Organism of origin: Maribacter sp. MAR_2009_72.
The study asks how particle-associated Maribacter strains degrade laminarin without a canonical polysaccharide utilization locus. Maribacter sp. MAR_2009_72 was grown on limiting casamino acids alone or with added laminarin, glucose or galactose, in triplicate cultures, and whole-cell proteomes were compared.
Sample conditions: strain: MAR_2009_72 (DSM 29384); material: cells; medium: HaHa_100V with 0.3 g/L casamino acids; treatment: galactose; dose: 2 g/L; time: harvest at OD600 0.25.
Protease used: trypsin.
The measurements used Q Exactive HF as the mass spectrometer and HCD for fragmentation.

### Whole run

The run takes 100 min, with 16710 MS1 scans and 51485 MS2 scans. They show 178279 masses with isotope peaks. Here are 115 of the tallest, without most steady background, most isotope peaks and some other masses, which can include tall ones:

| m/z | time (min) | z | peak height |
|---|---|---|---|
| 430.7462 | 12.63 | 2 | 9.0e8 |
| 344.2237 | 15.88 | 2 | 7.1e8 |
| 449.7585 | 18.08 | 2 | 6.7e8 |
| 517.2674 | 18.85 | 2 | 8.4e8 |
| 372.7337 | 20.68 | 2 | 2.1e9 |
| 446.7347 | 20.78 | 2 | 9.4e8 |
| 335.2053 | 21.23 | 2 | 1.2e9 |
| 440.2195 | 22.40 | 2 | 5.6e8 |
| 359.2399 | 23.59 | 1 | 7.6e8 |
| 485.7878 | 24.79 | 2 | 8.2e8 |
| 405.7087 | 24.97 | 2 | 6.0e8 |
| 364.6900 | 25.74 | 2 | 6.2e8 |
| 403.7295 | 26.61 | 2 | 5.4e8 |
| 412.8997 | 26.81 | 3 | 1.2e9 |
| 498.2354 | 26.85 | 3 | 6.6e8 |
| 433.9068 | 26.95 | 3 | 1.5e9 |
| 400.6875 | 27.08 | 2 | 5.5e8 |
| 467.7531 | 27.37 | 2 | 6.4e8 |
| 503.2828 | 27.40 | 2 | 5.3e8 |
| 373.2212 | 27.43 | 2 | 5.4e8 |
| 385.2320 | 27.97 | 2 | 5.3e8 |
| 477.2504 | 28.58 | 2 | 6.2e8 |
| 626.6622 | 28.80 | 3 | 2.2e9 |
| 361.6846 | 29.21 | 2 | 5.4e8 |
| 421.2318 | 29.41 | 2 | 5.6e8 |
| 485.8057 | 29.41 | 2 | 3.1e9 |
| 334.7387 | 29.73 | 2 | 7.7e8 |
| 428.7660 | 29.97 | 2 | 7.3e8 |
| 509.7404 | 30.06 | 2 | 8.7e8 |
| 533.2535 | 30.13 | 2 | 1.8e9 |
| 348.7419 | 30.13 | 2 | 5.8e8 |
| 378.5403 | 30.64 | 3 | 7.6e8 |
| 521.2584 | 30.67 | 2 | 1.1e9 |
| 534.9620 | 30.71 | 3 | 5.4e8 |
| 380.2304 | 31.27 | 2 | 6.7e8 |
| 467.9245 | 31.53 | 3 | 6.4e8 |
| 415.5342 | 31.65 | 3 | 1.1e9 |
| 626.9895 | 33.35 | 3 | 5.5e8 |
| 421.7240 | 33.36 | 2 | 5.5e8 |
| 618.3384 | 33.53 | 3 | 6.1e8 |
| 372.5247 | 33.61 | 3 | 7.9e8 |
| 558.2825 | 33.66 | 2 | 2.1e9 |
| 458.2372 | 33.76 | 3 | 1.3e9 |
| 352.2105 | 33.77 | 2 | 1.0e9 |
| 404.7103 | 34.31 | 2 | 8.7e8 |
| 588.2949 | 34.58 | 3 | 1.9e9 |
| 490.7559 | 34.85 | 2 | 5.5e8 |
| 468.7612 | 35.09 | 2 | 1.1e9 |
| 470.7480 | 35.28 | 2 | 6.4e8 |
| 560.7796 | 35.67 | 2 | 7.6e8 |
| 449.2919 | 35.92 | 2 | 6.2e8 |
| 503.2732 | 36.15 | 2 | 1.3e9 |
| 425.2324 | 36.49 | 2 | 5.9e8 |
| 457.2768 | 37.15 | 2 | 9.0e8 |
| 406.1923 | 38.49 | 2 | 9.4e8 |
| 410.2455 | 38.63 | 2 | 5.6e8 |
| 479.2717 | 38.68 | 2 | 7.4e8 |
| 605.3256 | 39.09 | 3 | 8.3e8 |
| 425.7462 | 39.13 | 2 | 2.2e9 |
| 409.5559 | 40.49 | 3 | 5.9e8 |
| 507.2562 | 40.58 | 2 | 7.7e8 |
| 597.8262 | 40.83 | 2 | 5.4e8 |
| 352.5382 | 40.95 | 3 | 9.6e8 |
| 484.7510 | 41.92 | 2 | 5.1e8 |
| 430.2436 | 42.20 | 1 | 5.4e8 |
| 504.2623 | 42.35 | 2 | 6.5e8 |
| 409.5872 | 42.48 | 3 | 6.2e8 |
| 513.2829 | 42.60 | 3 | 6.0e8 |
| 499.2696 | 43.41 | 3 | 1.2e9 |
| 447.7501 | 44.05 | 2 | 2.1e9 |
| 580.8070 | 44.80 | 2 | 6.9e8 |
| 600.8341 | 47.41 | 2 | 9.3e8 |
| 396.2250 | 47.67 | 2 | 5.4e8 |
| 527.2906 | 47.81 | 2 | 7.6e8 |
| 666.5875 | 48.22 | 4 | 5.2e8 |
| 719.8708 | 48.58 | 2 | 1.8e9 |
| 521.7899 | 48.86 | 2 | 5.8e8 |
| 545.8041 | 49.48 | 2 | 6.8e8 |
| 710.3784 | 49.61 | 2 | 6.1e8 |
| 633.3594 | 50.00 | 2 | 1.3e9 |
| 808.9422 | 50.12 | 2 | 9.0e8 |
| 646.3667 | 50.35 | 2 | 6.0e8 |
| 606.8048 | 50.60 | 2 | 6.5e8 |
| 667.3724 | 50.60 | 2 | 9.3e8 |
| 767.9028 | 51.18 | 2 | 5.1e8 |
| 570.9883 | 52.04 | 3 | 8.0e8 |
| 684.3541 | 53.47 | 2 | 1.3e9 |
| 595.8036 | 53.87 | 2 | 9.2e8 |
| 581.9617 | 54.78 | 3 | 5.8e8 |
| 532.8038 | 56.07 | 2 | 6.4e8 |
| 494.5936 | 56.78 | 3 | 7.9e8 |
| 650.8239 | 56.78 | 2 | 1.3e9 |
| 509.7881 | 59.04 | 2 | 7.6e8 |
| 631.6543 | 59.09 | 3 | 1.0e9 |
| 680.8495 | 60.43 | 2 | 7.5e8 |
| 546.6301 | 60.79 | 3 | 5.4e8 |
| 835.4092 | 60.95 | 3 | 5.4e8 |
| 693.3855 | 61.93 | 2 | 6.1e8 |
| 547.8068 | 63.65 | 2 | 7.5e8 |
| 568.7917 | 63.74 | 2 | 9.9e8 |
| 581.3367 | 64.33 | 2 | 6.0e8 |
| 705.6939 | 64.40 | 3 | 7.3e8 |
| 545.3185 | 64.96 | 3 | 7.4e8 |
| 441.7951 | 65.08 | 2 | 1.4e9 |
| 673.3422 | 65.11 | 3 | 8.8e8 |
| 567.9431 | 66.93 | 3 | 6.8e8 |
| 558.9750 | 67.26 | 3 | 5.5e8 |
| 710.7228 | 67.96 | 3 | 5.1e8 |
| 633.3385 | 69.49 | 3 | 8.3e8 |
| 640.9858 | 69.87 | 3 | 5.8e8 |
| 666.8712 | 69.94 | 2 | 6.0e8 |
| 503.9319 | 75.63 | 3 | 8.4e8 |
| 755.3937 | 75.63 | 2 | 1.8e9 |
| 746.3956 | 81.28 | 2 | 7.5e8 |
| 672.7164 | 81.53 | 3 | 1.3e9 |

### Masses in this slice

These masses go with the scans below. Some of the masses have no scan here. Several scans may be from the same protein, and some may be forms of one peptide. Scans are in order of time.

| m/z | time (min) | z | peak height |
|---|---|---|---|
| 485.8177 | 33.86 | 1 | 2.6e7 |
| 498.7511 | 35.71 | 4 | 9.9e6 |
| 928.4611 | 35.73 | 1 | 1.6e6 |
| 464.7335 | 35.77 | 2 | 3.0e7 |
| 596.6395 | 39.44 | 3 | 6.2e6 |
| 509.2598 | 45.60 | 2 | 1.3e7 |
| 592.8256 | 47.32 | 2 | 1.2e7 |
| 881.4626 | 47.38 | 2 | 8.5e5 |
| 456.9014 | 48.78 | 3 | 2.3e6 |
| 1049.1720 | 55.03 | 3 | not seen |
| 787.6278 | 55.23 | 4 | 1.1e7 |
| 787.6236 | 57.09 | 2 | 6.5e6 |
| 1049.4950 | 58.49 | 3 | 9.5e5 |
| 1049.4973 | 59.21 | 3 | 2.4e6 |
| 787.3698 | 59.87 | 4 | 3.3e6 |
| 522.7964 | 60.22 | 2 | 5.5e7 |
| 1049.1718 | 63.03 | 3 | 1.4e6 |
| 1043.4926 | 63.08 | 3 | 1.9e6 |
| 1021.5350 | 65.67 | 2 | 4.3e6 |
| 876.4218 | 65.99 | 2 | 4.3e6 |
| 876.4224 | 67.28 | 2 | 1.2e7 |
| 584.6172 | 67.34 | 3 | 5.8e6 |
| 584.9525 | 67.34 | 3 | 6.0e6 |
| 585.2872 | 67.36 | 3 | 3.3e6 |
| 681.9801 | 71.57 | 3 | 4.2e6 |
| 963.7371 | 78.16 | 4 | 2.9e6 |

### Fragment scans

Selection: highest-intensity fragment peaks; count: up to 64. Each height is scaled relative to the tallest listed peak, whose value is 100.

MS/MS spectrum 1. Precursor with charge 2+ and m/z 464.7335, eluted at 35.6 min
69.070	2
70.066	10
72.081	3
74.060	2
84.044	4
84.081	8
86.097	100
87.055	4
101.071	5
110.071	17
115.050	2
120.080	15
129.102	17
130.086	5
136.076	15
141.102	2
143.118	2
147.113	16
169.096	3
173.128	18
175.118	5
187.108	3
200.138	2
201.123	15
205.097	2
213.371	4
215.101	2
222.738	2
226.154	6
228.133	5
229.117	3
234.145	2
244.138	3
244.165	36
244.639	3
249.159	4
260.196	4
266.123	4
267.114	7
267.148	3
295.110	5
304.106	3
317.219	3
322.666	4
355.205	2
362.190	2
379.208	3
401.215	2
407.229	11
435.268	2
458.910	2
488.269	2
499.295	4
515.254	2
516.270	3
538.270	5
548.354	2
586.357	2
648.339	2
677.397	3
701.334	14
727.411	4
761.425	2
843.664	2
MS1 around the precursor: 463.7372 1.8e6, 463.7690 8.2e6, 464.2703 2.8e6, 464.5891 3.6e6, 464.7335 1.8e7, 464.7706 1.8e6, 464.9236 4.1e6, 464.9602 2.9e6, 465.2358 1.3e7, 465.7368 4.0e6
Call: GGIYMYPK (confidence 99%)
From: Fructose-1,6-bisphosphatase class 1 (fbp, A0ABY0UV25, Maribacter dokdonensis)
Annotated peaks: 86.097 = imm(L/I); 244.165 = y2; 129.102 = y1-H2O; 147.113 = y1; 136.076 = imm(Y); 701.334 = y5; 407.229 = y3; 70.066 = imm(P); 84.081 = imm(K-NH3); 267.114 = internal-YM-CO; 226.154 = y2-H2O; 538.270 = y4; 130.086 = y1-NH3; 295.110 = internal-YM; 228.133 = b3; 87.055 = a2; 200.138 = a3; 115.050 = b2
Probably mixed in: HQIHQAELLFR, charge 3, m/z 464.59; its peaks: 175.118 = y1; 266.123 = b2; 379.208 = b3; 435.268 = y3; 516.270 = b4; 548.354 = y4; 677.397 = y5

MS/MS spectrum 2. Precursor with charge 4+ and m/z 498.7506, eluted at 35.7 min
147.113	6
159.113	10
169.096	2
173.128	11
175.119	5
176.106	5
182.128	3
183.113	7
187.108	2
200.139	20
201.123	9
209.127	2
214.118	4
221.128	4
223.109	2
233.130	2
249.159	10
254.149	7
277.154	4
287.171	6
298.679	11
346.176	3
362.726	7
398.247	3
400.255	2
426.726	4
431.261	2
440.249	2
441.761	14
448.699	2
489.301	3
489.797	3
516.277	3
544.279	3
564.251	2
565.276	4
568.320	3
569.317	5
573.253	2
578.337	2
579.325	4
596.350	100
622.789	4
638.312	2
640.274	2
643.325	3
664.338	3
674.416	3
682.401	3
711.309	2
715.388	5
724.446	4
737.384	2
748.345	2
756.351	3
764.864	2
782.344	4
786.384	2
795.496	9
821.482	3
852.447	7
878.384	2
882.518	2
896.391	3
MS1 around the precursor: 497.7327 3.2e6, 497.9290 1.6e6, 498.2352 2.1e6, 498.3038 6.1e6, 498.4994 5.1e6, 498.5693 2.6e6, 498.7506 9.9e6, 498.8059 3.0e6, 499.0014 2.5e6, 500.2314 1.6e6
Call: IYSVNEGNYVHFHQGVK as its M+1 isotope (confidence 90%)
From: Fructose-1,6-bisphosphatase class 1 (fbp, A0ABY0UV25, Maribacter dokdonensis)
Annotated peaks: 249.159 = a2; 852.447 = y7; 147.113 = y1; 715.388 = y6; 426.726 = y7²⁺; 277.154 = b2; 643.325 = y11²⁺; 568.320 = y5; 756.351 = y13-NH3²⁺; 346.176 = b3-H2O; 764.864 = y13²⁺; 431.261 = y4

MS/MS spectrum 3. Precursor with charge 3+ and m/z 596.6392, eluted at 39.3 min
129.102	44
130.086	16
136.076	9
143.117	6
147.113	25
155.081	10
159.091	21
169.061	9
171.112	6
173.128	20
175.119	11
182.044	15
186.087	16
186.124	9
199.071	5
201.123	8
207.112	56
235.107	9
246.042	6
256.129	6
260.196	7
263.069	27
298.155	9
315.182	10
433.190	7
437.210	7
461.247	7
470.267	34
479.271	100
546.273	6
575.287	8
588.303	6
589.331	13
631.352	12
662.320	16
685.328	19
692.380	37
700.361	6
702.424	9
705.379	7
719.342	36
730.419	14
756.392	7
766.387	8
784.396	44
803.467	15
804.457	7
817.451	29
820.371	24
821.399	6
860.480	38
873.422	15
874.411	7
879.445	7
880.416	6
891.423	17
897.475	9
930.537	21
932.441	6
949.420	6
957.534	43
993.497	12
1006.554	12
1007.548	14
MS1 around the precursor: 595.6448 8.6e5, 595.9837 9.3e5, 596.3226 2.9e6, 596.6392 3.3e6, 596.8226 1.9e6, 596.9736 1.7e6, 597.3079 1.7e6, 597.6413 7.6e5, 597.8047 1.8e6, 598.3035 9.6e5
Call: LTHFDAVIATGSNNTAR (confidence 99%)
Annotated peaks: 784.396 = b7; 719.342 = y7; 685.328 = b6; 891.423 = y9; 662.320 = y6; 873.422 = y9-H2O; 175.119 = y1; 897.475 = b8; 766.387 = b7-H2O; 575.287 = y5; 461.247 = y4; 437.210 = y9-H2O²⁺

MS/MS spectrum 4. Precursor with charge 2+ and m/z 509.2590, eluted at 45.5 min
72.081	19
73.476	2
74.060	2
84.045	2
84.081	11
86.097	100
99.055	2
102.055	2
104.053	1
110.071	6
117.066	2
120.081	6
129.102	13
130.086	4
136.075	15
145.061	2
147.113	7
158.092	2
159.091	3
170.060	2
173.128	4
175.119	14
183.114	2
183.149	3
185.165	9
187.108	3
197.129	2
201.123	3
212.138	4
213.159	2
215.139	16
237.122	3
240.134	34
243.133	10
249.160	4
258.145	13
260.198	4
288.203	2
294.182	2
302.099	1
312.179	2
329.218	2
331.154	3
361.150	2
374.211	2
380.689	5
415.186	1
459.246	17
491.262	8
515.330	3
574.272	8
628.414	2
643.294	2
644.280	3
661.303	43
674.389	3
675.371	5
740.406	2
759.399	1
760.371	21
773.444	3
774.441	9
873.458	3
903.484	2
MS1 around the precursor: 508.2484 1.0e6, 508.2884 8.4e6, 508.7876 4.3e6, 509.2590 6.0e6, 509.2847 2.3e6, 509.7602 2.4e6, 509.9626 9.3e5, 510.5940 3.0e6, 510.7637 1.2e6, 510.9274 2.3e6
Call: GSLVSDFHR (confidence 99%)
From: Fructose-1,6-bisphosphatase class 1 (fbp, A0ABY0UV25, Maribacter dokdonensis)
Annotated peaks: 86.097 = imm(L/I); 661.303 = y5; 240.134 = b3-H2O; 760.371 = y6; 72.081 = imm(V); 459.246 = y3; 175.119 = y1; 258.145 = b3; 185.165 = internal-LV-CO; 574.272 = y4; 110.071 = imm(H); 120.081 = imm(F); 380.689 = y6²⁺; 173.128 = internal-SL-CO; 331.154 = y5²⁺; 644.280 = y5-NH3; 873.458 = y7; 201.123 = internal-SL; 187.108 = internal-VS; 312.179 = y2; 213.159 = internal-LV; 145.061 = b2; 117.066 = a2; 183.114 = internal-SL-H2O; 643.294 = y5-H2O; 158.092 = y1-NH3

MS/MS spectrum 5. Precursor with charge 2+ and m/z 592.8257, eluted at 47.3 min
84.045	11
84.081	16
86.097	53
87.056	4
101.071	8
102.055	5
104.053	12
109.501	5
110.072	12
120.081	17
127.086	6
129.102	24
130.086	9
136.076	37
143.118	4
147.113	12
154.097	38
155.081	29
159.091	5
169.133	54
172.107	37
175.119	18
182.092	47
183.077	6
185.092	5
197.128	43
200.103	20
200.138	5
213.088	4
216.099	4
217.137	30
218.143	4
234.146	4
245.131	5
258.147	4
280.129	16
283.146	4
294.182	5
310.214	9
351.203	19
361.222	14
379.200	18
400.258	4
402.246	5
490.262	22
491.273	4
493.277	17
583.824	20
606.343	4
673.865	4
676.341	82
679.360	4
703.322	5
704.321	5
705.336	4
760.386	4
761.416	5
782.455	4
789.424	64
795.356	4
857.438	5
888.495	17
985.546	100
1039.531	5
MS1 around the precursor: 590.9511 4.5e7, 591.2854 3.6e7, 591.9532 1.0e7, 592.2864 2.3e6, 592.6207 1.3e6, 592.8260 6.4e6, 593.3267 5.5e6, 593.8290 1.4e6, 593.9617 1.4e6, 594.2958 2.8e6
Call: QAPVIWESVR (confidence 99%)
Annotated peaks: 985.546 = y8; 676.341 = y5; 789.424 = y6; 169.133 = internal-PV-CO; 86.097 = imm(L/I); 182.092 = b2-H2O; 197.128 = internal-PV; 172.107 = a2; 490.262 = y4; 200.103 = b2; 583.824 = precursor-H2O²⁺; 379.200 = b4-NH3; 175.119 = y1; 493.277 = y8²⁺; 888.495 = y7; 280.129 = b3-NH3; 361.222 = y3; 84.045 = imm(E-H2O); 310.214 = internal-PVI; 101.071 = a1; 183.077 = b2-NH3; 102.055 = imm(E); 159.091 = imm(W)

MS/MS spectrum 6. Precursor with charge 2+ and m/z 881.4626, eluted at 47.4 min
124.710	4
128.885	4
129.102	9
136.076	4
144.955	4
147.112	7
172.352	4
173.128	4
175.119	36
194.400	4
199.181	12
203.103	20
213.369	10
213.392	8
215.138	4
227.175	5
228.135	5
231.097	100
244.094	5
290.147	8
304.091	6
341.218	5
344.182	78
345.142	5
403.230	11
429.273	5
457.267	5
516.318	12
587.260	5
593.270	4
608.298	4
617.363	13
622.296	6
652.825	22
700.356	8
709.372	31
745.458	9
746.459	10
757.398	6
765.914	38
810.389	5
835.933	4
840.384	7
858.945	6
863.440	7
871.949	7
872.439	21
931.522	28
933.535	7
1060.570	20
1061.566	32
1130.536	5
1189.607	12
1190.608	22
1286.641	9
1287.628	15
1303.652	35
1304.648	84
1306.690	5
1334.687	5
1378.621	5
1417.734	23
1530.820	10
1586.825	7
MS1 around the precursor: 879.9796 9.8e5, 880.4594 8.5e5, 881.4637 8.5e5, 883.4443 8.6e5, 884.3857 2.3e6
Call: TELIN(+0.98)EEGEKTLLDR as its M+1 isotope (confidence 80%); else TELINEEGEKTLLDR as its M+2 isotope (confidence 10%)
Annotated peaks (best match): 231.097 = b2; 1304.648 = y11; 344.182 = b3; 765.914 = y13²⁺; 175.119 = y1; 1061.566 = y9 13C; 709.372 = y12²⁺; 931.522 = y8; 1417.734 = y12; 652.825 = y11²⁺; 1190.608 = y10 13C; 872.439 = precursor-NH3²⁺; 1060.570 = y9; 203.103 = a2; 1287.628 = y11-NH3; 617.363 = y5; 1189.607 = y10; 516.318 = y4; 199.181 = internal-LI-CO; 403.230 = y3; 1530.820 = y13; 746.459 = y6 13C; 745.458 = y6; 1286.641 = y11-H2O; 290.147 = y2; 700.356 = y12-H2O²⁺; 871.949 = precursor-H2O²⁺; 757.398 = y13-NH3²⁺; 227.175 = internal-LI; 457.267 = b4; 429.273 = a4; 215.138 = internal-TL

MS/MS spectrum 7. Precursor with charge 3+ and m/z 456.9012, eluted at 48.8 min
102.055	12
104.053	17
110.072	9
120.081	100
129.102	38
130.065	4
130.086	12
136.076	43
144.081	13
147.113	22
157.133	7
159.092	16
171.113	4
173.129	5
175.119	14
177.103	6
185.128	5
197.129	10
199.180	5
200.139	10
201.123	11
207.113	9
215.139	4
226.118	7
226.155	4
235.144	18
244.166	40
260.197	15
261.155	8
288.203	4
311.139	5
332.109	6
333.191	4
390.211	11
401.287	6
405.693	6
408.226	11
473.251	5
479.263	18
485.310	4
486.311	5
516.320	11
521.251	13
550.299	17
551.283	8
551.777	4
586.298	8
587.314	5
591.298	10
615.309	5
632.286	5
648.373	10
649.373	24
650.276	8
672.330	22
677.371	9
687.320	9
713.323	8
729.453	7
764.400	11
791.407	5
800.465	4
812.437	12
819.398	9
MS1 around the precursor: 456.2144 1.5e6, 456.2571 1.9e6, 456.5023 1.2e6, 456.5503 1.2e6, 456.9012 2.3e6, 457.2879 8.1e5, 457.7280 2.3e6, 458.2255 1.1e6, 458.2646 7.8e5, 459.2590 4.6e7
Call: DRITEGFAAFNK (confidence 99%)
Annotated peaks: 120.081 = imm(F); 129.102 = y1-H2O; 672.330 = b6; 147.113 = y1; 479.263 = y4; 550.299 = y5; 130.086 = y1-NH3; 102.055 = imm(E); 408.226 = y3; 390.211 = y3-H2O; 819.398 = b7; 261.155 = y2; 791.407 = a7; 615.309 = b5; 587.314 = a5

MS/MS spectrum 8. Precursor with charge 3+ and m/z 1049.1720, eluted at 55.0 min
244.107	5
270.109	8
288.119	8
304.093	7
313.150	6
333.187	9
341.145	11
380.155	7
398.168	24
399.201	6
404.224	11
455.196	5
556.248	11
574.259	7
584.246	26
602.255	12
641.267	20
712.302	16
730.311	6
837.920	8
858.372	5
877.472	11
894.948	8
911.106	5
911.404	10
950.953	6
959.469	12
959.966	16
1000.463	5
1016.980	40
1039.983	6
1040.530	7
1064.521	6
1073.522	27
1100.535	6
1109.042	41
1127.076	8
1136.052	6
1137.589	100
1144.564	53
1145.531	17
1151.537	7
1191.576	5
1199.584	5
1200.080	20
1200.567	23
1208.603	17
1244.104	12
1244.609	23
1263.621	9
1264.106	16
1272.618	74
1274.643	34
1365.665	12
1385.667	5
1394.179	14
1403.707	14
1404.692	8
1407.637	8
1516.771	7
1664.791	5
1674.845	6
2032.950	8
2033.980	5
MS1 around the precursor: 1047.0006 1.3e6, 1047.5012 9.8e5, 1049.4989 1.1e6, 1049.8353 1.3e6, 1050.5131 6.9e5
Call: EGTAGWGAQAAIDENGTLEHPYSTTAIAGTR (confidence 90%)
Annotated peaks: 1137.589 = y11; 1272.618 = y25²⁺; 1144.564 = y22²⁺; 1109.042 = y21²⁺; 1016.980 = y19²⁺; 1274.643 = y12; 1073.522 = y20²⁺; 584.246 = b6-H2O; 398.168 = b5-H2O; 1244.609 = y24²⁺ 13C; 1200.080 = y23-NH3²⁺; 641.267 = b7-H2O; 1208.603 = y23²⁺; 959.966 = y18²⁺ 13C; 1264.106 = y25-NH3²⁺; 712.302 = b8-H2O; 1403.707 = y13; 1394.179 = y27²⁺; 1244.104 = y24²⁺; 959.469 = y18²⁺; 1365.665 = y26²⁺; 602.255 = b6; 877.472 = y9; 341.145 = b4-H2O; 404.224 = y4; 911.404 = b10-H2O; 1263.621 = y25-H2O²⁺; 333.187 = y3; 837.920 = y16²⁺; 270.109 = b3-H2O; 2032.950 = y19; 288.119 = b3; 894.948 = y17²⁺; 1516.771 = y14; 1040.530 = y10; 574.259 = a6; 1136.052 = y22-NH3²⁺; 1064.521 = y20-H2O²⁺; 730.311 = b8; 950.953 = y18-NH3²⁺; 1674.845 = y16; 1100.535 = y21-NH3²⁺; 858.372 = b9; 244.107 = internal-GW; 1385.667 = y13-H2O; 1199.584 = y23-H2O²⁺

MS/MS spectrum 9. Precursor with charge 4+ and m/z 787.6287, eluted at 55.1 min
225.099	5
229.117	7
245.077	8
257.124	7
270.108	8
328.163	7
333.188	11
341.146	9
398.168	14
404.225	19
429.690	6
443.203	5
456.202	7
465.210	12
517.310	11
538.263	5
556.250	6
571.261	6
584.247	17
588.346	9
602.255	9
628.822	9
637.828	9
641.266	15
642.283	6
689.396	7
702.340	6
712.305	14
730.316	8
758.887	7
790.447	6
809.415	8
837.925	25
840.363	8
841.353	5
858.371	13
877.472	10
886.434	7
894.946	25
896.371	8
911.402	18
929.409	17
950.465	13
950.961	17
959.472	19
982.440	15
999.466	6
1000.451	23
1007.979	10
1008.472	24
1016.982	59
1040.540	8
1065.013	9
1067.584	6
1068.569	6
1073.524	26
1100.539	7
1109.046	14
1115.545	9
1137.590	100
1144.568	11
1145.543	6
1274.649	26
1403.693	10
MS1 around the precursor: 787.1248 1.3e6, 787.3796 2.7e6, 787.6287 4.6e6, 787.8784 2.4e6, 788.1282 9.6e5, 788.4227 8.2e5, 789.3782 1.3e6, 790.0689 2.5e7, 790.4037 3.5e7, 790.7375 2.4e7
Call: EGTAGWGAQAAIDENGTLEHPYSTTAIAGTR as its M+2 isotope (confidence 99%)
Annotated peaks: 1137.590 = y11; 1016.982 = y19²⁺; 1073.524 = y20²⁺; 1274.649 = y12; 837.925 = y16²⁺; 894.946 = y17²⁺; 1008.472 = y19-NH3²⁺; 1000.451 = b11; 959.472 = y18²⁺; 404.225 = y4; 911.402 = b10-H2O; 950.961 = y18-NH3²⁺; 929.409 = b10; 584.247 = b6-H2O; 641.266 = b7-H2O; 982.440 = b11-H2O; 1109.046 = y21²⁺; 398.168 = b5-H2O; 712.305 = b8-H2O; 950.465 = y18-H2O²⁺; 858.371 = b9; 1144.568 = y22²⁺; 517.310 = y5; 333.188 = y3; 1403.693 = y13; 1007.979 = y19-H2O²⁺; 877.472 = y9; 602.255 = b6; 341.146 = b4-H2O; 1065.013 = y20-NH3²⁺; 637.828 = y12²⁺; 628.822 = y12-H2O²⁺; 588.346 = y6; 270.108 = b3-H2O; 840.363 = b9-H2O; 1040.540 = y10; 730.316 = b8; 809.415 = y15²⁺; 245.077 = internal-DE; 229.117 = internal-ID; 257.124 = internal-GAQ; 758.887 = y14²⁺; 1100.539 = y21-NH3²⁺; 689.396 = y7; 328.163 = internal-GAQA; 886.434 = y17-NH3²⁺; 790.447 = y8; 443.203 = internal-WGAQ; 841.353 = b9-NH3

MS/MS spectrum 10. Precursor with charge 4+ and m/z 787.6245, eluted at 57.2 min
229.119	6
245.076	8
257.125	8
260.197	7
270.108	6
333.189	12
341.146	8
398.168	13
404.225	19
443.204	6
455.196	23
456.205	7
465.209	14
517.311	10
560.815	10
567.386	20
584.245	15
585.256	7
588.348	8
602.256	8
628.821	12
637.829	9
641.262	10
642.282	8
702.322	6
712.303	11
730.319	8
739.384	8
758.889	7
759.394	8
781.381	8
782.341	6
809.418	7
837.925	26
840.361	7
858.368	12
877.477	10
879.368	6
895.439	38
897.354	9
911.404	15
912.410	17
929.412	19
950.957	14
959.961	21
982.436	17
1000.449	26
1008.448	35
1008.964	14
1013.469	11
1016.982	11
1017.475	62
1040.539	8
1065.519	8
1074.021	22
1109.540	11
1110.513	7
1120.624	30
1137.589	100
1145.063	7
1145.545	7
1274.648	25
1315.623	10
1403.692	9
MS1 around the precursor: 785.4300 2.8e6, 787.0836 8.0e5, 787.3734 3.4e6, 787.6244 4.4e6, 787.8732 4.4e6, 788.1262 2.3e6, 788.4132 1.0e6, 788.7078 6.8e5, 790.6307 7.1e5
Call: EGTAGWGAQAAIDEN(+0.98)GTLEHPYSTTAIAGTR as its M+1 isotope (confidence 90%)
Annotated peaks: 1137.589 = y11; 1017.475 = y19²⁺; 895.439 = y17²⁺; 1000.449 = b11; 837.925 = y16²⁺; 1274.648 = y12; 1074.021 = y20²⁺; 959.961 = y18²⁺; 404.225 = y4; 929.412 = b10; 982.436 = b11-H2O; 912.410 = b10-H2O 13C; 911.404 = b10-H2O; 584.245 = b6-H2O; 1008.964 = y19-NH3²⁺; 950.957 = y18-H2O²⁺; 398.168 = b5-H2O; 628.821 = y12-H2O²⁺; 333.189 = y3; 858.368 = b9; 1109.540 = y21²⁺; 712.303 = b8-H2O; 641.262 = b7-H2O; 877.477 = y9; 517.311 = y5; 637.829 = y12²⁺; 1403.692 = y13; 245.076 = internal-DE; 759.394 = y14²⁺ 13C; 602.256 = b6; 730.319 = b8; 341.146 = b4-H2O; 588.348 = y6; 257.125 = internal-GAQ; 1040.539 = y10; 809.418 = y15²⁺; 840.361 = b9-H2O; 1145.063 = y22²⁺; 758.889 = y14²⁺; 702.322 = a8; 270.108 = b3-H2O; 229.119 = internal-ID; 443.204 = internal-WGAQ

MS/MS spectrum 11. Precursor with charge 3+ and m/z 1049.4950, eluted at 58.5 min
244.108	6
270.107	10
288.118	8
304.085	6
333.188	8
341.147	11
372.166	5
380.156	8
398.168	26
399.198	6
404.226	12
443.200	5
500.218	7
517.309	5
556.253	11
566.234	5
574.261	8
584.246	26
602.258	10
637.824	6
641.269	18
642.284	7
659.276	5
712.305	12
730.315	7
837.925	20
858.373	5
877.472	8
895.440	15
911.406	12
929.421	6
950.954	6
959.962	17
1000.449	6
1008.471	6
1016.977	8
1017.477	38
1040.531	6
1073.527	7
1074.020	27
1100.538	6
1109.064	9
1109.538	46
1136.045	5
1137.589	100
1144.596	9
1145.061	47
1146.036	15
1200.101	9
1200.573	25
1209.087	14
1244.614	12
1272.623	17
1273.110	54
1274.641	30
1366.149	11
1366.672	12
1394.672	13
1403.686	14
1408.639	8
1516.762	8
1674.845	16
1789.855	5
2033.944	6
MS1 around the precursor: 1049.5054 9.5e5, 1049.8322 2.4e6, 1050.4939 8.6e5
Compared with scan 8, the neutral mass is about 0.97 Da heavier. Shared peaks include scan 8's y9, y10, y11, y12, y13, y14, y16 and y16²⁺. Moved by the same mass, divided by the ion's charge: that scan's y17²⁺ to 895.440, y18²⁺ to 959.962, y19 to 2033.944, y19²⁺ to 1017.477, y20²⁺ to 1074.020.
Call: EGTAGWGAQAAIDEN(+0.98)GTLEHPYSTTAIAGTR (confidence 99%)
Annotated peaks: 1137.589 = y11; 1273.110 = y25²⁺; 1145.061 = y22²⁺; 1109.538 = y21²⁺; 1017.477 = y19²⁺; 1274.641 = y12; 1074.020 = y20²⁺; 398.168 = b5-H2O; 584.246 = b6-H2O; 1200.573 = y23-NH3²⁺; 837.925 = y16²⁺; 641.269 = b7-H2O; 959.962 = y18²⁺; 1674.845 = y16; 895.440 = y17²⁺; 1403.686 = y13; 1209.087 = y23²⁺; 1394.672 = y27²⁺; 712.305 = b8-H2O; 404.226 = y4; 911.406 = b10-H2O; 1244.614 = y24²⁺; 341.147 = b4-H2O; 1366.149 = y26²⁺; 602.258 = b6; 270.107 = b3-H2O; 333.188 = y3; 877.472 = y9; 574.261 = a6; 288.118 = b3; 1516.762 = y14; 730.315 = b8; 2033.944 = y19; 929.421 = b10; 950.954 = y18-H2O²⁺; 1000.449 = b11; 1100.538 = y21-H2O²⁺; 1008.471 = y19-H2O²⁺; 1040.531 = y10; 244.108 = internal-GW; 637.824 = y12²⁺; 1789.855 = y17; 858.373 = b9; 1136.045 = y22-H2O²⁺; 372.166 = internal-AGWG; 517.309 = y5; 659.276 = b7

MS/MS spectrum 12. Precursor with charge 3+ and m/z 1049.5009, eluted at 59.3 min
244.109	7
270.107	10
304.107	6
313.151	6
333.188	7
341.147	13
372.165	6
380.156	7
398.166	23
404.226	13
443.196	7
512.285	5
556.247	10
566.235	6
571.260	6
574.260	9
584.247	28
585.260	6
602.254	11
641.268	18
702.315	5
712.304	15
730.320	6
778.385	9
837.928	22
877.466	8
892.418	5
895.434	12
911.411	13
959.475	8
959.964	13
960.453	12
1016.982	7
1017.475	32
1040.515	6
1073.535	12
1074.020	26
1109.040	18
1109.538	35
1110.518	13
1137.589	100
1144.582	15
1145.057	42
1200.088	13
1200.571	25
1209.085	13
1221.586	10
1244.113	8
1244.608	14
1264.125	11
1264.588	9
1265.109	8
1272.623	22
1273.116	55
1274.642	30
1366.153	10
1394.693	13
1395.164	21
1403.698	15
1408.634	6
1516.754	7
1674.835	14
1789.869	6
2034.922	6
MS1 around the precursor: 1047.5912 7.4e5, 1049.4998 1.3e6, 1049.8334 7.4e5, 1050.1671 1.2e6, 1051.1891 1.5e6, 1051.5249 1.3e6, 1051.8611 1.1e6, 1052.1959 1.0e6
The same precursor as scan 11. The peaks in common include scan 11's y19²⁺, y20²⁺, y21²⁺, y22²⁺, y23²⁺, y24²⁺, y25²⁺ and y26²⁺.
Call: EGTAGWGAQAAIDEN(+0.98)GTLEHPYSTTAIAGTR (confidence 99%)
Annotated peaks: 1137.589 = y11; 1273.116 = y25²⁺; 1145.057 = y22²⁺; 1109.538 = y21²⁺; 1017.475 = y19²⁺; 1274.642 = y12; 584.247 = b6-H2O; 1074.020 = y20²⁺; 1200.571 = y23-NH3²⁺; 398.166 = b5-H2O; 837.928 = y16²⁺; 641.268 = b7-H2O; 712.304 = b8-H2O; 1403.698 = y13; 1244.608 = y24²⁺; 1674.835 = y16; 1200.088 = y23-H2O²⁺; 959.964 = y18²⁺; 1209.085 = y23²⁺; 341.147 = b4-H2O; 911.411 = b10-H2O; 404.226 = y4; 895.434 = y17²⁺; 602.254 = b6; 1264.125 = y25-H2O²⁺; 270.107 = b3-H2O; 1366.153 = y26²⁺; 1264.588 = y25-NH3²⁺; 574.260 = a6; 877.466 = y9; 1516.754 = y14; 244.109 = internal-GW; 333.188 = y3; 730.320 = b8; 1789.869 = y17; 372.165 = internal-AGWG

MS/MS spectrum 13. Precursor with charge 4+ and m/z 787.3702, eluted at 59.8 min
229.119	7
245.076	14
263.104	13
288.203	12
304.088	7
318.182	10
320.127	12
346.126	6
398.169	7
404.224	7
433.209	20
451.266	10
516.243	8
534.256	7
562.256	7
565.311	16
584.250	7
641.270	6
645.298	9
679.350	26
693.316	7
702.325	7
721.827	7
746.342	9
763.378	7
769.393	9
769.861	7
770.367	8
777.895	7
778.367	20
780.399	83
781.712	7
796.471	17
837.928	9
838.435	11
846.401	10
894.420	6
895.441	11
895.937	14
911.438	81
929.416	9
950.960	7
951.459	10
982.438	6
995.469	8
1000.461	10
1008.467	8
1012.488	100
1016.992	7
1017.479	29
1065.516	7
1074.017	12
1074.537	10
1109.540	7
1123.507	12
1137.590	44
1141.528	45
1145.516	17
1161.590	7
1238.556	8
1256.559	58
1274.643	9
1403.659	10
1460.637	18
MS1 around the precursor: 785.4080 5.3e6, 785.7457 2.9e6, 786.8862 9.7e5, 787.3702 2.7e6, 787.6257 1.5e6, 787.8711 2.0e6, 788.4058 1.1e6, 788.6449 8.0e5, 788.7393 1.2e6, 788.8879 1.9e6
Same neutral mass as scan 11, in a different charge state. Recurring here: scan 11's y4, y11, y12, y16²⁺, y17²⁺, y19²⁺, y20²⁺ and y21²⁺.
Call: EGTAGWGAQAAIDEN(+0.98)GTLEHPYSTTAIAGTR (confidence 90%)
Annotated peaks: 1137.590 = y11; 1017.479 = y19²⁺; 895.937 = y17²⁺ 13C; 1074.017 = y20²⁺; 895.441 = y17²⁺; 838.435 = y16²⁺ 13C; 951.459 = y18-NH3²⁺; 1000.461 = b11; 929.416 = b10; 837.928 = y16²⁺; 1274.643 = y12; 1008.467 = y19-H2O²⁺; 1109.540 = y21²⁺; 950.960 = y18-H2O²⁺; 404.224 = y4; 398.169 = b5-H2O; 1065.516 = y20-NH3²⁺; 584.250 = b6-H2O; 982.438 = b11-H2O; 641.270 = b7-H2O

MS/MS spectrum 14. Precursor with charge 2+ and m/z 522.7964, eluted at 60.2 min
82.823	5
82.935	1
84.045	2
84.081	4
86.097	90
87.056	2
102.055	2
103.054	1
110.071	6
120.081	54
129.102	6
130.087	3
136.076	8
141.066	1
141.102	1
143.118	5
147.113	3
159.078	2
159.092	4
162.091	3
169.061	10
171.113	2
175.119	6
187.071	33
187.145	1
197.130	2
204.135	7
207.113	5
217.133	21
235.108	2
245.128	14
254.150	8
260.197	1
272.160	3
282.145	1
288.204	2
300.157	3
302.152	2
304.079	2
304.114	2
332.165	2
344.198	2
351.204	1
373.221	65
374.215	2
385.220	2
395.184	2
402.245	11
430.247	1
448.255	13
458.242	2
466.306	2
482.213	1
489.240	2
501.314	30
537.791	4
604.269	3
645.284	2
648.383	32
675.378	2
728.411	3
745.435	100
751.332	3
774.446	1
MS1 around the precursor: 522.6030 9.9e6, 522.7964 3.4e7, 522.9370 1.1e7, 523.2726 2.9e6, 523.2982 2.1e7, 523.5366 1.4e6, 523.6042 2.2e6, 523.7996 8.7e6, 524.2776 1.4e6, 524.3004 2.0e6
Call: EGIPFVNLR (confidence 99%)
Annotated peaks: 745.435 = y6; 86.097 = imm(L/I); 373.221 = y6²⁺; 120.081 = imm(F); 187.071 = b2; 648.383 = y5; 501.314 = y4; 217.133 = internal-PF-CO; 245.128 = internal-PF; 402.245 = y3; 169.061 = b2-H2O; 175.119 = y1; 143.118 = internal-GI-CO; 300.157 = b3; 728.411 = y6-NH3; 272.160 = a3; 344.198 = internal-PFV; 458.242 = internal-PFVN; 385.220 = y3-NH3; 171.113 = internal-GI; 84.045 = imm(E-H2O); 288.204 = y2; 102.055 = a1; 159.078 = a2; 87.056 = imm(N); 282.145 = b3-H2O
Probably mixed in: FSAWHYVNIPFGK, charge 3, m/z 522.60; its peaks: 147.113 = y1; 204.135 = y2; 235.108 = b2; 351.204 = y3; 448.255 = y4; 675.378 = y6; 774.446 = y7

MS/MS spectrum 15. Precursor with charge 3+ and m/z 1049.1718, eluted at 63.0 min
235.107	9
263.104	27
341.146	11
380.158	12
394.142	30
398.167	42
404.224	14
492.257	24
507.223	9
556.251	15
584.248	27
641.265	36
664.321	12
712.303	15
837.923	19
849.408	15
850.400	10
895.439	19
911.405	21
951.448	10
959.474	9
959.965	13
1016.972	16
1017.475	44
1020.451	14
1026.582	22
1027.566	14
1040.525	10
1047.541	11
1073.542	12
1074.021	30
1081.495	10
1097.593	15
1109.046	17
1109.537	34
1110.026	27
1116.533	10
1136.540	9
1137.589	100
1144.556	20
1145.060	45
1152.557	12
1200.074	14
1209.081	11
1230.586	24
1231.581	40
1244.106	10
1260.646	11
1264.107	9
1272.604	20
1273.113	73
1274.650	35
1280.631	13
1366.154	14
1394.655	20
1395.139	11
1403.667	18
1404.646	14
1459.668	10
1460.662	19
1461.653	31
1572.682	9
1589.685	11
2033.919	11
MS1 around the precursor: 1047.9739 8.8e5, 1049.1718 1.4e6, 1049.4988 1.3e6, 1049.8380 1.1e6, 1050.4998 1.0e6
Same precursor as scan 8, but 8 min later. Recurring here: that scan's y16²⁺, y18²⁺, y19²⁺, y20²⁺, y21²⁺, y22²⁺, y24²⁺ and y25²⁺.
Call: EGTAGWGAQAAIDENGTLEHPYSTTAIAGTR (confidence 90%)
Annotated peaks: 1137.589 = y11; 1145.060 = y22²⁺ 13C; 398.167 = b5-H2O; 641.265 = b7-H2O; 1274.650 = y12; 584.248 = b6-H2O; 911.405 = b10-H2O; 1144.556 = y22²⁺; 1272.604 = y25²⁺; 837.923 = y16²⁺; 1403.667 = y13; 1109.046 = y21²⁺; 1016.972 = y19²⁺; 712.303 = b8-H2O; 1200.074 = y23-NH3²⁺; 404.224 = y4; 1073.542 = y20²⁺; 341.146 = b4-H2O; 1040.525 = y10; 1244.106 = y24²⁺; 959.474 = y18²⁺; 1264.107 = y25-NH3²⁺

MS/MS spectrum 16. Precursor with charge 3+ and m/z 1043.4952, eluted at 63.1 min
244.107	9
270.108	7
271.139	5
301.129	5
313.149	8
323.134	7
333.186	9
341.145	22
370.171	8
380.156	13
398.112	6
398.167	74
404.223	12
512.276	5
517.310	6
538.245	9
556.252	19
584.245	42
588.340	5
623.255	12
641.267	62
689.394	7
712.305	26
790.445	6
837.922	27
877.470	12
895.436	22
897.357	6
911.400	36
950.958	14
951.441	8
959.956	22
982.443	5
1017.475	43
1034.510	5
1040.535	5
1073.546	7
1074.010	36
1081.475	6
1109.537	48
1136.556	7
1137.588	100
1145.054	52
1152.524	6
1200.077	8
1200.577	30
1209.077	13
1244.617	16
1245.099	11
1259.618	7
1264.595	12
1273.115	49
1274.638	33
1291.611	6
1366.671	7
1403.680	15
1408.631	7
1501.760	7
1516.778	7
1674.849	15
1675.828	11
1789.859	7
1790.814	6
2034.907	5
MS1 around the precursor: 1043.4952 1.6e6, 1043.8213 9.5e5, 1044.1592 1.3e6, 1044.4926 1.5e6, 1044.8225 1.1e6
Compared with scan 15, the neutral mass is about 17.03 Da lighter. The peaks in common include that scan's y4, y10, y11, y12, y13 and y16²⁺. Shifted by that mass, divided by the ion's charge: that scan's y18²⁺ to 950.958.
Call: EGTAGWGAQAAIDEN(-17.03)GTLEHPYSTTAIAGTR (confidence 75%)
Annotated peaks: 1137.588 = y11; 398.167 = b5-H2O; 641.267 = b7-H2O; 584.245 = b6-H2O; 911.400 = b10-H2O; 1274.638 = y12; 837.922 = y16²⁺; 712.305 = b8-H2O; 341.145 = b4-H2O; 1403.680 = y13; 1674.849 = y16; 950.958 = y18²⁺; 404.223 = y4; 877.470 = y9; 244.107 = internal-GW; 333.186 = y3; 1200.077 = y23²⁺; 1516.778 = y14; 689.394 = y7; 270.108 = b3-H2O; 517.310 = y5; 790.445 = y8; 271.139 = internal-AQA; 982.443 = b11-H2O; 301.129 = internal-GWG; 588.340 = y6; 1040.535 = y10

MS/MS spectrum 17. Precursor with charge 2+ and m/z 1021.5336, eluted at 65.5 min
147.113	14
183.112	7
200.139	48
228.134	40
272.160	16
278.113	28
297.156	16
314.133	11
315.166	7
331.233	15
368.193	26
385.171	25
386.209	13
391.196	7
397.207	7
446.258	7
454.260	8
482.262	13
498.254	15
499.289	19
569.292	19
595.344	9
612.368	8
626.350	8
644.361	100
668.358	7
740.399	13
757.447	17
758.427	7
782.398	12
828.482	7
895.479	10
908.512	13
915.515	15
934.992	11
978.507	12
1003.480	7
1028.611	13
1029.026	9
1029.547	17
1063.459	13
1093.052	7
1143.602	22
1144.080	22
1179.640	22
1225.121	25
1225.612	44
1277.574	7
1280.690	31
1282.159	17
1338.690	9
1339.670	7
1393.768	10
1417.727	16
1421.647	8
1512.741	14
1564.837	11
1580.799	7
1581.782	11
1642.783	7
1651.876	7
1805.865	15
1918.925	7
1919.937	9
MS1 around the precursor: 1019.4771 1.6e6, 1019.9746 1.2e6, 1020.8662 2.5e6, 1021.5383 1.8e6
Call: YNLSGNLTGNLLNVTASYK (confidence 98%)
Annotated peaks: 1280.690 = y12; 278.113 = b2; 1179.640 = y11; 569.292 = y5; 147.113 = y1; 782.398 = y7; 1564.837 = y15; 895.479 = y8; 1393.768 = y13; 668.358 = y6; 397.207 = y3; 391.196 = b3; 1651.876 = y16

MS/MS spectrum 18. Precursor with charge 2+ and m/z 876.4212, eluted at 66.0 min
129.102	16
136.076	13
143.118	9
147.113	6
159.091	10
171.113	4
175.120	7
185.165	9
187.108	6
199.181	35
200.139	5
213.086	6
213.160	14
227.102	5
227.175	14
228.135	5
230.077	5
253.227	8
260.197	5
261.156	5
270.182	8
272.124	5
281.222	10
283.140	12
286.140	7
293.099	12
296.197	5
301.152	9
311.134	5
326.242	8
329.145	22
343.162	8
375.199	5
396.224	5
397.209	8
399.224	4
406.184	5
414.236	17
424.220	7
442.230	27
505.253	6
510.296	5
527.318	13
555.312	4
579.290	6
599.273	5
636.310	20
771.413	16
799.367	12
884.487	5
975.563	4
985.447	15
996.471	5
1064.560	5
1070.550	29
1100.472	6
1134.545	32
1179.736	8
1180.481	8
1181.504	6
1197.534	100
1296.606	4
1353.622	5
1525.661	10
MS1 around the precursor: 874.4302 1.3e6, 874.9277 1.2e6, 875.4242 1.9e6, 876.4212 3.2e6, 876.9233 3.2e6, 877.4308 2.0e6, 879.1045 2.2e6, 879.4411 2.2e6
Call: IIGDGVPDWYGGFNNK (confidence 99%)
Annotated peaks: 1197.534 = y10; 199.181 = a2; 329.145 = internal-GDGV; 636.310 = y6; 129.102 = y1-H2O; 985.447 = y8; 227.175 = b2; 527.318 = a6; 136.076 = imm(Y); 799.367 = y7; 159.091 = imm(W); 1525.661 = y14; 343.162 = internal-IGDG; 286.140 = internal-IGD; 1100.472 = y9; 579.290 = y5; 147.113 = y1; 230.077 = internal-GDG; 1353.622 = y12; 261.156 = y2; 375.199 = y3; 599.273 = y10²⁺; 272.124 = internal-DGV; 1296.606 = y11; 555.312 = b6; 399.224 = b4

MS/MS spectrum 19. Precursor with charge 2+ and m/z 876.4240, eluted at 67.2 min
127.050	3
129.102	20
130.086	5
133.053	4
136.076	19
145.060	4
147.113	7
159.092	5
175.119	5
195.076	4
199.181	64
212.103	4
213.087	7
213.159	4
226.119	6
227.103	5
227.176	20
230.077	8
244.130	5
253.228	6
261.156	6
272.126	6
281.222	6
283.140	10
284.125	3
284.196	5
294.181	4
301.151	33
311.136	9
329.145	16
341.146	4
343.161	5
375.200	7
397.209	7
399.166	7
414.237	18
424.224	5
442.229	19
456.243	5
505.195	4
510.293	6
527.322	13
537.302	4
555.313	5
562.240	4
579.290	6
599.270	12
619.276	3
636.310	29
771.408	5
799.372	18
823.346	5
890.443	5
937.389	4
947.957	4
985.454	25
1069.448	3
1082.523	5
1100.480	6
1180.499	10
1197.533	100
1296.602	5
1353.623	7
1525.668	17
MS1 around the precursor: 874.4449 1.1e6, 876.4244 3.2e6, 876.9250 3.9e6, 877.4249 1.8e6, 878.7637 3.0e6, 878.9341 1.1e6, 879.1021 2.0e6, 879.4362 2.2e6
The same precursor as scan 18. Shared peaks include that scan's y7, y8, y9, y10, y10²⁺, y11, y12 and y14.
Call: IIGDGVPDWYGGFNNK (confidence 99%)
Annotated peaks: 1197.533 = y10; 199.181 = a2; 636.310 = y6; 985.454 = y8; 129.102 = y1-H2O; 227.176 = b2; 136.076 = imm(Y); 799.372 = y7; 1525.668 = y14; 329.145 = internal-GDGV; 527.322 = a6; 599.270 = y10²⁺; 1180.499 = y10-NH3; 230.077 = internal-GDG; 375.200 = y3; 147.113 = y1; 399.166 = internal-PDW; 213.087 = internal-PD; 1353.623 = y12; 579.290 = y5; 1100.480 = y9; 272.126 = internal-DGV; 261.156 = y2; 284.196 = b3; 343.161 = internal-IGDG; 159.092 = imm(W); 130.086 = y1-NH3; 555.313 = b6; 244.130 = y2-NH3; 456.243 = b5; 1296.602 = y11; 537.302 = b6-H2O

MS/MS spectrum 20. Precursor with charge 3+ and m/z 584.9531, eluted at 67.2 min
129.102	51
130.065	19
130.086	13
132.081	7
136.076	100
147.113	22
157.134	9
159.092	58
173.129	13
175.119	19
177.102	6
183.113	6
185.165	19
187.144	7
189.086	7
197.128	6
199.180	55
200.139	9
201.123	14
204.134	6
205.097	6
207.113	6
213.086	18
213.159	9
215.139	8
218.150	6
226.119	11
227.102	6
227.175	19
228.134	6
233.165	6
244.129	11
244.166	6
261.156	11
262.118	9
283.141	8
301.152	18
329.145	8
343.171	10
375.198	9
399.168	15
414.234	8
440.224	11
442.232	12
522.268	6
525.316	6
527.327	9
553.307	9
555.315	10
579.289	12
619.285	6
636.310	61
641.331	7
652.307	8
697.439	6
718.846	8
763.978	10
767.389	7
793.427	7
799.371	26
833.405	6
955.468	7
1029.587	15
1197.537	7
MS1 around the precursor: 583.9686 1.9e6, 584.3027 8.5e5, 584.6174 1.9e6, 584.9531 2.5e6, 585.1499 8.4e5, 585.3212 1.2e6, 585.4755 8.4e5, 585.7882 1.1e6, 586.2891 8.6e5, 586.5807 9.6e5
Call: IIGDGVPDWYGGFNNK as its M+1 isotope (confidence 99%)
Annotated peaks: 136.076 = imm(Y); 636.310 = y6; 159.092 = imm(W); 199.180 = a2; 129.102 = y1-H2O; 799.371 = y7; 147.113 = y1; 227.175 = b2; 213.086 = internal-PD; 399.168 = internal-PDW; 130.086 = y1-NH3; 579.289 = y5; 244.129 = y2-NH3; 261.156 = y2; 555.315 = b6; 262.118 = internal-FN; 375.198 = y3; 329.145 = internal-GDGV; 767.389 = b8; 1197.537 = y10; 177.102 = internal-GF-CO; 197.128 = internal-VP; 522.268 = y4; 205.097 = internal-GF; 619.285 = y6-NH3

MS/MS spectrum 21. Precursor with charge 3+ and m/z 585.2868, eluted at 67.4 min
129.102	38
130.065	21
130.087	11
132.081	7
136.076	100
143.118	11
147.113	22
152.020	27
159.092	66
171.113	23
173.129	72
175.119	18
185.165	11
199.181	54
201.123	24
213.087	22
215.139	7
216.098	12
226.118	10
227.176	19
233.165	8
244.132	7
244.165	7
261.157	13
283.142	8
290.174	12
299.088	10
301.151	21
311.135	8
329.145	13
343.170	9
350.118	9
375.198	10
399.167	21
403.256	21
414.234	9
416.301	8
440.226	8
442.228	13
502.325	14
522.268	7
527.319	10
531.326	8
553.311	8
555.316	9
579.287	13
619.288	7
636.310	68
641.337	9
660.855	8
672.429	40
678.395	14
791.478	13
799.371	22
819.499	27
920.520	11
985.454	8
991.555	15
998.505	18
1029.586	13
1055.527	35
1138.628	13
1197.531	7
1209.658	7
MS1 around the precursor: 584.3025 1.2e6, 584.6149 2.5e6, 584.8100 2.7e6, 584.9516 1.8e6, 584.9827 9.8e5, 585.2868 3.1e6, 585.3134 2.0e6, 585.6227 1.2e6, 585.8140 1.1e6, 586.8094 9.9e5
Call: IIGDGVPDWYGGFNNK as its M+2 isotope (confidence 99%)
Annotated peaks: 136.076 = imm(Y); 636.310 = y6; 159.092 = imm(W); 199.181 = a2; 129.102 = y1-H2O; 799.371 = y7; 147.113 = y1; 399.167 = internal-PDW; 227.176 = b2; 329.145 = internal-GDGV; 261.157 = y2; 579.287 = y5; 130.087 = y1-NH3; 527.319 = a6; 375.198 = y3; 555.316 = b6; 985.454 = y8; 1197.531 = y10; 244.132 = y2-NH3; 522.268 = y4; 619.288 = y6-NH3

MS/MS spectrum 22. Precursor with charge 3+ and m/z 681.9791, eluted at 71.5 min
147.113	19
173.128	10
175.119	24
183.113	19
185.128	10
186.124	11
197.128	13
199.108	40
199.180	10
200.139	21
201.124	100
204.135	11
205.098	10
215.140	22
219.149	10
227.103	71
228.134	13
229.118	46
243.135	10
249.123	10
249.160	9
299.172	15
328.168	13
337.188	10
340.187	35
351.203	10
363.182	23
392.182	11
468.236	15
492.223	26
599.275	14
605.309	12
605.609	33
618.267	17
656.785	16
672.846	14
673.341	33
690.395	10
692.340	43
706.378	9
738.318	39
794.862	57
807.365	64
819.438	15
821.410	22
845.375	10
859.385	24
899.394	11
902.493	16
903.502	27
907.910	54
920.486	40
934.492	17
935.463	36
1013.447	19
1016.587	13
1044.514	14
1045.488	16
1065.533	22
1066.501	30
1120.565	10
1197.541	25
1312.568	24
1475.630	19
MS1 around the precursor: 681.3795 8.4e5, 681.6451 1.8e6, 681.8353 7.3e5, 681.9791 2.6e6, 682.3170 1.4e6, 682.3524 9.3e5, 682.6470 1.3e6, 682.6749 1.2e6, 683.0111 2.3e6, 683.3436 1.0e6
Call: VEPELYDMMKDSIEMGR as its M+1 isotope (confidence 99%)
Annotated peaks: 201.124 = a2; 227.103 = internal-EP; 807.365 = y7; 794.862 = y13²⁺; 907.910 = y15²⁺; 229.118 = b2; 692.340 = y6; 199.108 = internal-EP-CO; 738.318 = y12²⁺; 935.463 = y8; 340.187 = internal-PEL; 605.609 = y15³⁺; 1066.501 = y9; 492.223 = y4; 1197.541 = y10; 1312.568 = y11; 175.119 = y1; 859.385 = y14²⁺; 363.182 = y3; 215.140 = internal-EL-CO; 1475.630 = y12; 656.785 = y11²⁺; 468.236 = y8²⁺; 599.275 = y10²⁺; 605.309 = y5; 899.394 = y15-NH3²⁺; 392.182 = internal-LYD; 243.135 = internal-EL

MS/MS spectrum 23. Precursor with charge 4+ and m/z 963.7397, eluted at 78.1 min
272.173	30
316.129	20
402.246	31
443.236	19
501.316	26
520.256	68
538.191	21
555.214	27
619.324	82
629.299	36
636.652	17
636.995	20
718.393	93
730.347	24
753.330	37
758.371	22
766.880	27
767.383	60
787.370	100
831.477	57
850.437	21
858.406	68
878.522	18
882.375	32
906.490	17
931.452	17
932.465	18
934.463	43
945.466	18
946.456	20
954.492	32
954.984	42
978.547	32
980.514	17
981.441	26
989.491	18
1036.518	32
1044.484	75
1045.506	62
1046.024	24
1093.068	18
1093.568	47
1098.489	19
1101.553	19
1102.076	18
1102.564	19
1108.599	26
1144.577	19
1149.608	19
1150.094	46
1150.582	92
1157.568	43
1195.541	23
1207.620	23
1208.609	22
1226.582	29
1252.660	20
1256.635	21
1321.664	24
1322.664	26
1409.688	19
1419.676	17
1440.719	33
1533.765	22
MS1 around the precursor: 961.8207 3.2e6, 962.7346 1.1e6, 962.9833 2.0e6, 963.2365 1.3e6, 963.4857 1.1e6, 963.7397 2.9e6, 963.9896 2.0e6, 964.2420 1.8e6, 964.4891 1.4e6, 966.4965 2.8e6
Call: WEPIFDKEVTASIGAVAIQQNNPSVIWAGTGEGNPR (confidence 90%)
Annotated peaks: 787.370 = y8; 1044.484 = y10; 858.406 = y9; 1045.506 = b8; 1157.568 = y11; 629.299 = y6; 1440.719 = y14; 272.173 = y2; 730.347 = y7; 1046.024 = y20-H2O²⁺; 1256.635 = y12; 316.129 = b2; 443.236 = y4; 1144.577 = b9

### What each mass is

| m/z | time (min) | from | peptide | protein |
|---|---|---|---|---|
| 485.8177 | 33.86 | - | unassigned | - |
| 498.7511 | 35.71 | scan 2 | IYSVNEGNYVHFHQGVK as its M+1 isotope | fbp |
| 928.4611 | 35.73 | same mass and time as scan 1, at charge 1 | GGIYMYPK | fbp |
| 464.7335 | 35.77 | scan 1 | GGIYMYPK | fbp |
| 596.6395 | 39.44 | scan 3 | LTHFDAVIATGSNNTAR | - |
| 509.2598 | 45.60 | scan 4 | GSLVSDFHR | fbp |
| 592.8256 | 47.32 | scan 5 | QAPVIWESVR | - |
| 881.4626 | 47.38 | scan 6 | TELIN(+0.98)EEGEKTLLDR as its M+1 isotope (uncertain) | - |
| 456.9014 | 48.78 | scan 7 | DRITEGFAAFNK | - |
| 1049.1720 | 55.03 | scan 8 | EGTAGWGAQAAIDENGTLEHPYSTTAIAGTR | - |
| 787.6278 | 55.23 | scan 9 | EGTAGWGAQAAIDENGTLEHPYSTTAIAGTR as its M+2 isotope | - |
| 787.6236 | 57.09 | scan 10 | EGTAGWGAQAAIDEN(+0.98)GTLEHPYSTTAIAGTR as its M+1 isotope | - |
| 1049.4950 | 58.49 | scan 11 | EGTAGWGAQAAIDEN(+0.98)GTLEHPYSTTAIAGTR | - |
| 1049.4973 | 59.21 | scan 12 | EGTAGWGAQAAIDEN(+0.98)GTLEHPYSTTAIAGTR | - |
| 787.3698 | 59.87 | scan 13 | EGTAGWGAQAAIDEN(+0.98)GTLEHPYSTTAIAGTR | - |
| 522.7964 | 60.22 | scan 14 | EGIPFVNLR | - |
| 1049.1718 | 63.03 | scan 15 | EGTAGWGAQAAIDENGTLEHPYSTTAIAGTR | - |
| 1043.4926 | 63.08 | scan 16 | EGTAGWGAQAAIDEN(-17.03)GTLEHPYSTTAIAGTR (uncertain) | - |
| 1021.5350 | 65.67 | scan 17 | YNLSGNLTGNLLNVTASYK | - |
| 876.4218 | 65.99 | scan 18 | IIGDGVPDWYGGFNNK | - |
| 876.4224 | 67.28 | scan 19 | IIGDGVPDWYGGFNNK | - |
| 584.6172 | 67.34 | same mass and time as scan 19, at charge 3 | IIGDGVPDWYGGFNNK | - |
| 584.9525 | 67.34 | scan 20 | IIGDGVPDWYGGFNNK as its M+1 isotope | - |
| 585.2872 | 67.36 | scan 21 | IIGDGVPDWYGGFNNK as its M+2 isotope | - |
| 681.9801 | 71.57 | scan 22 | VEPELYDMMKDSIEMGR as its M+1 isotope | - |
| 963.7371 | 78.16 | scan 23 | WEPIFDKEVTASIGAVAIQQNNPSVIWAGTGEGNPR | - |

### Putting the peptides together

- Scans 1, 2 and 4: 3 peptides of Fructose-1,6-bisphosphatase class 1 (fbp, A0ABY0UV25, Maribacter dokdonensis). These scans cover residues 210-226, 247-255 and 260-267 of its 336 residues.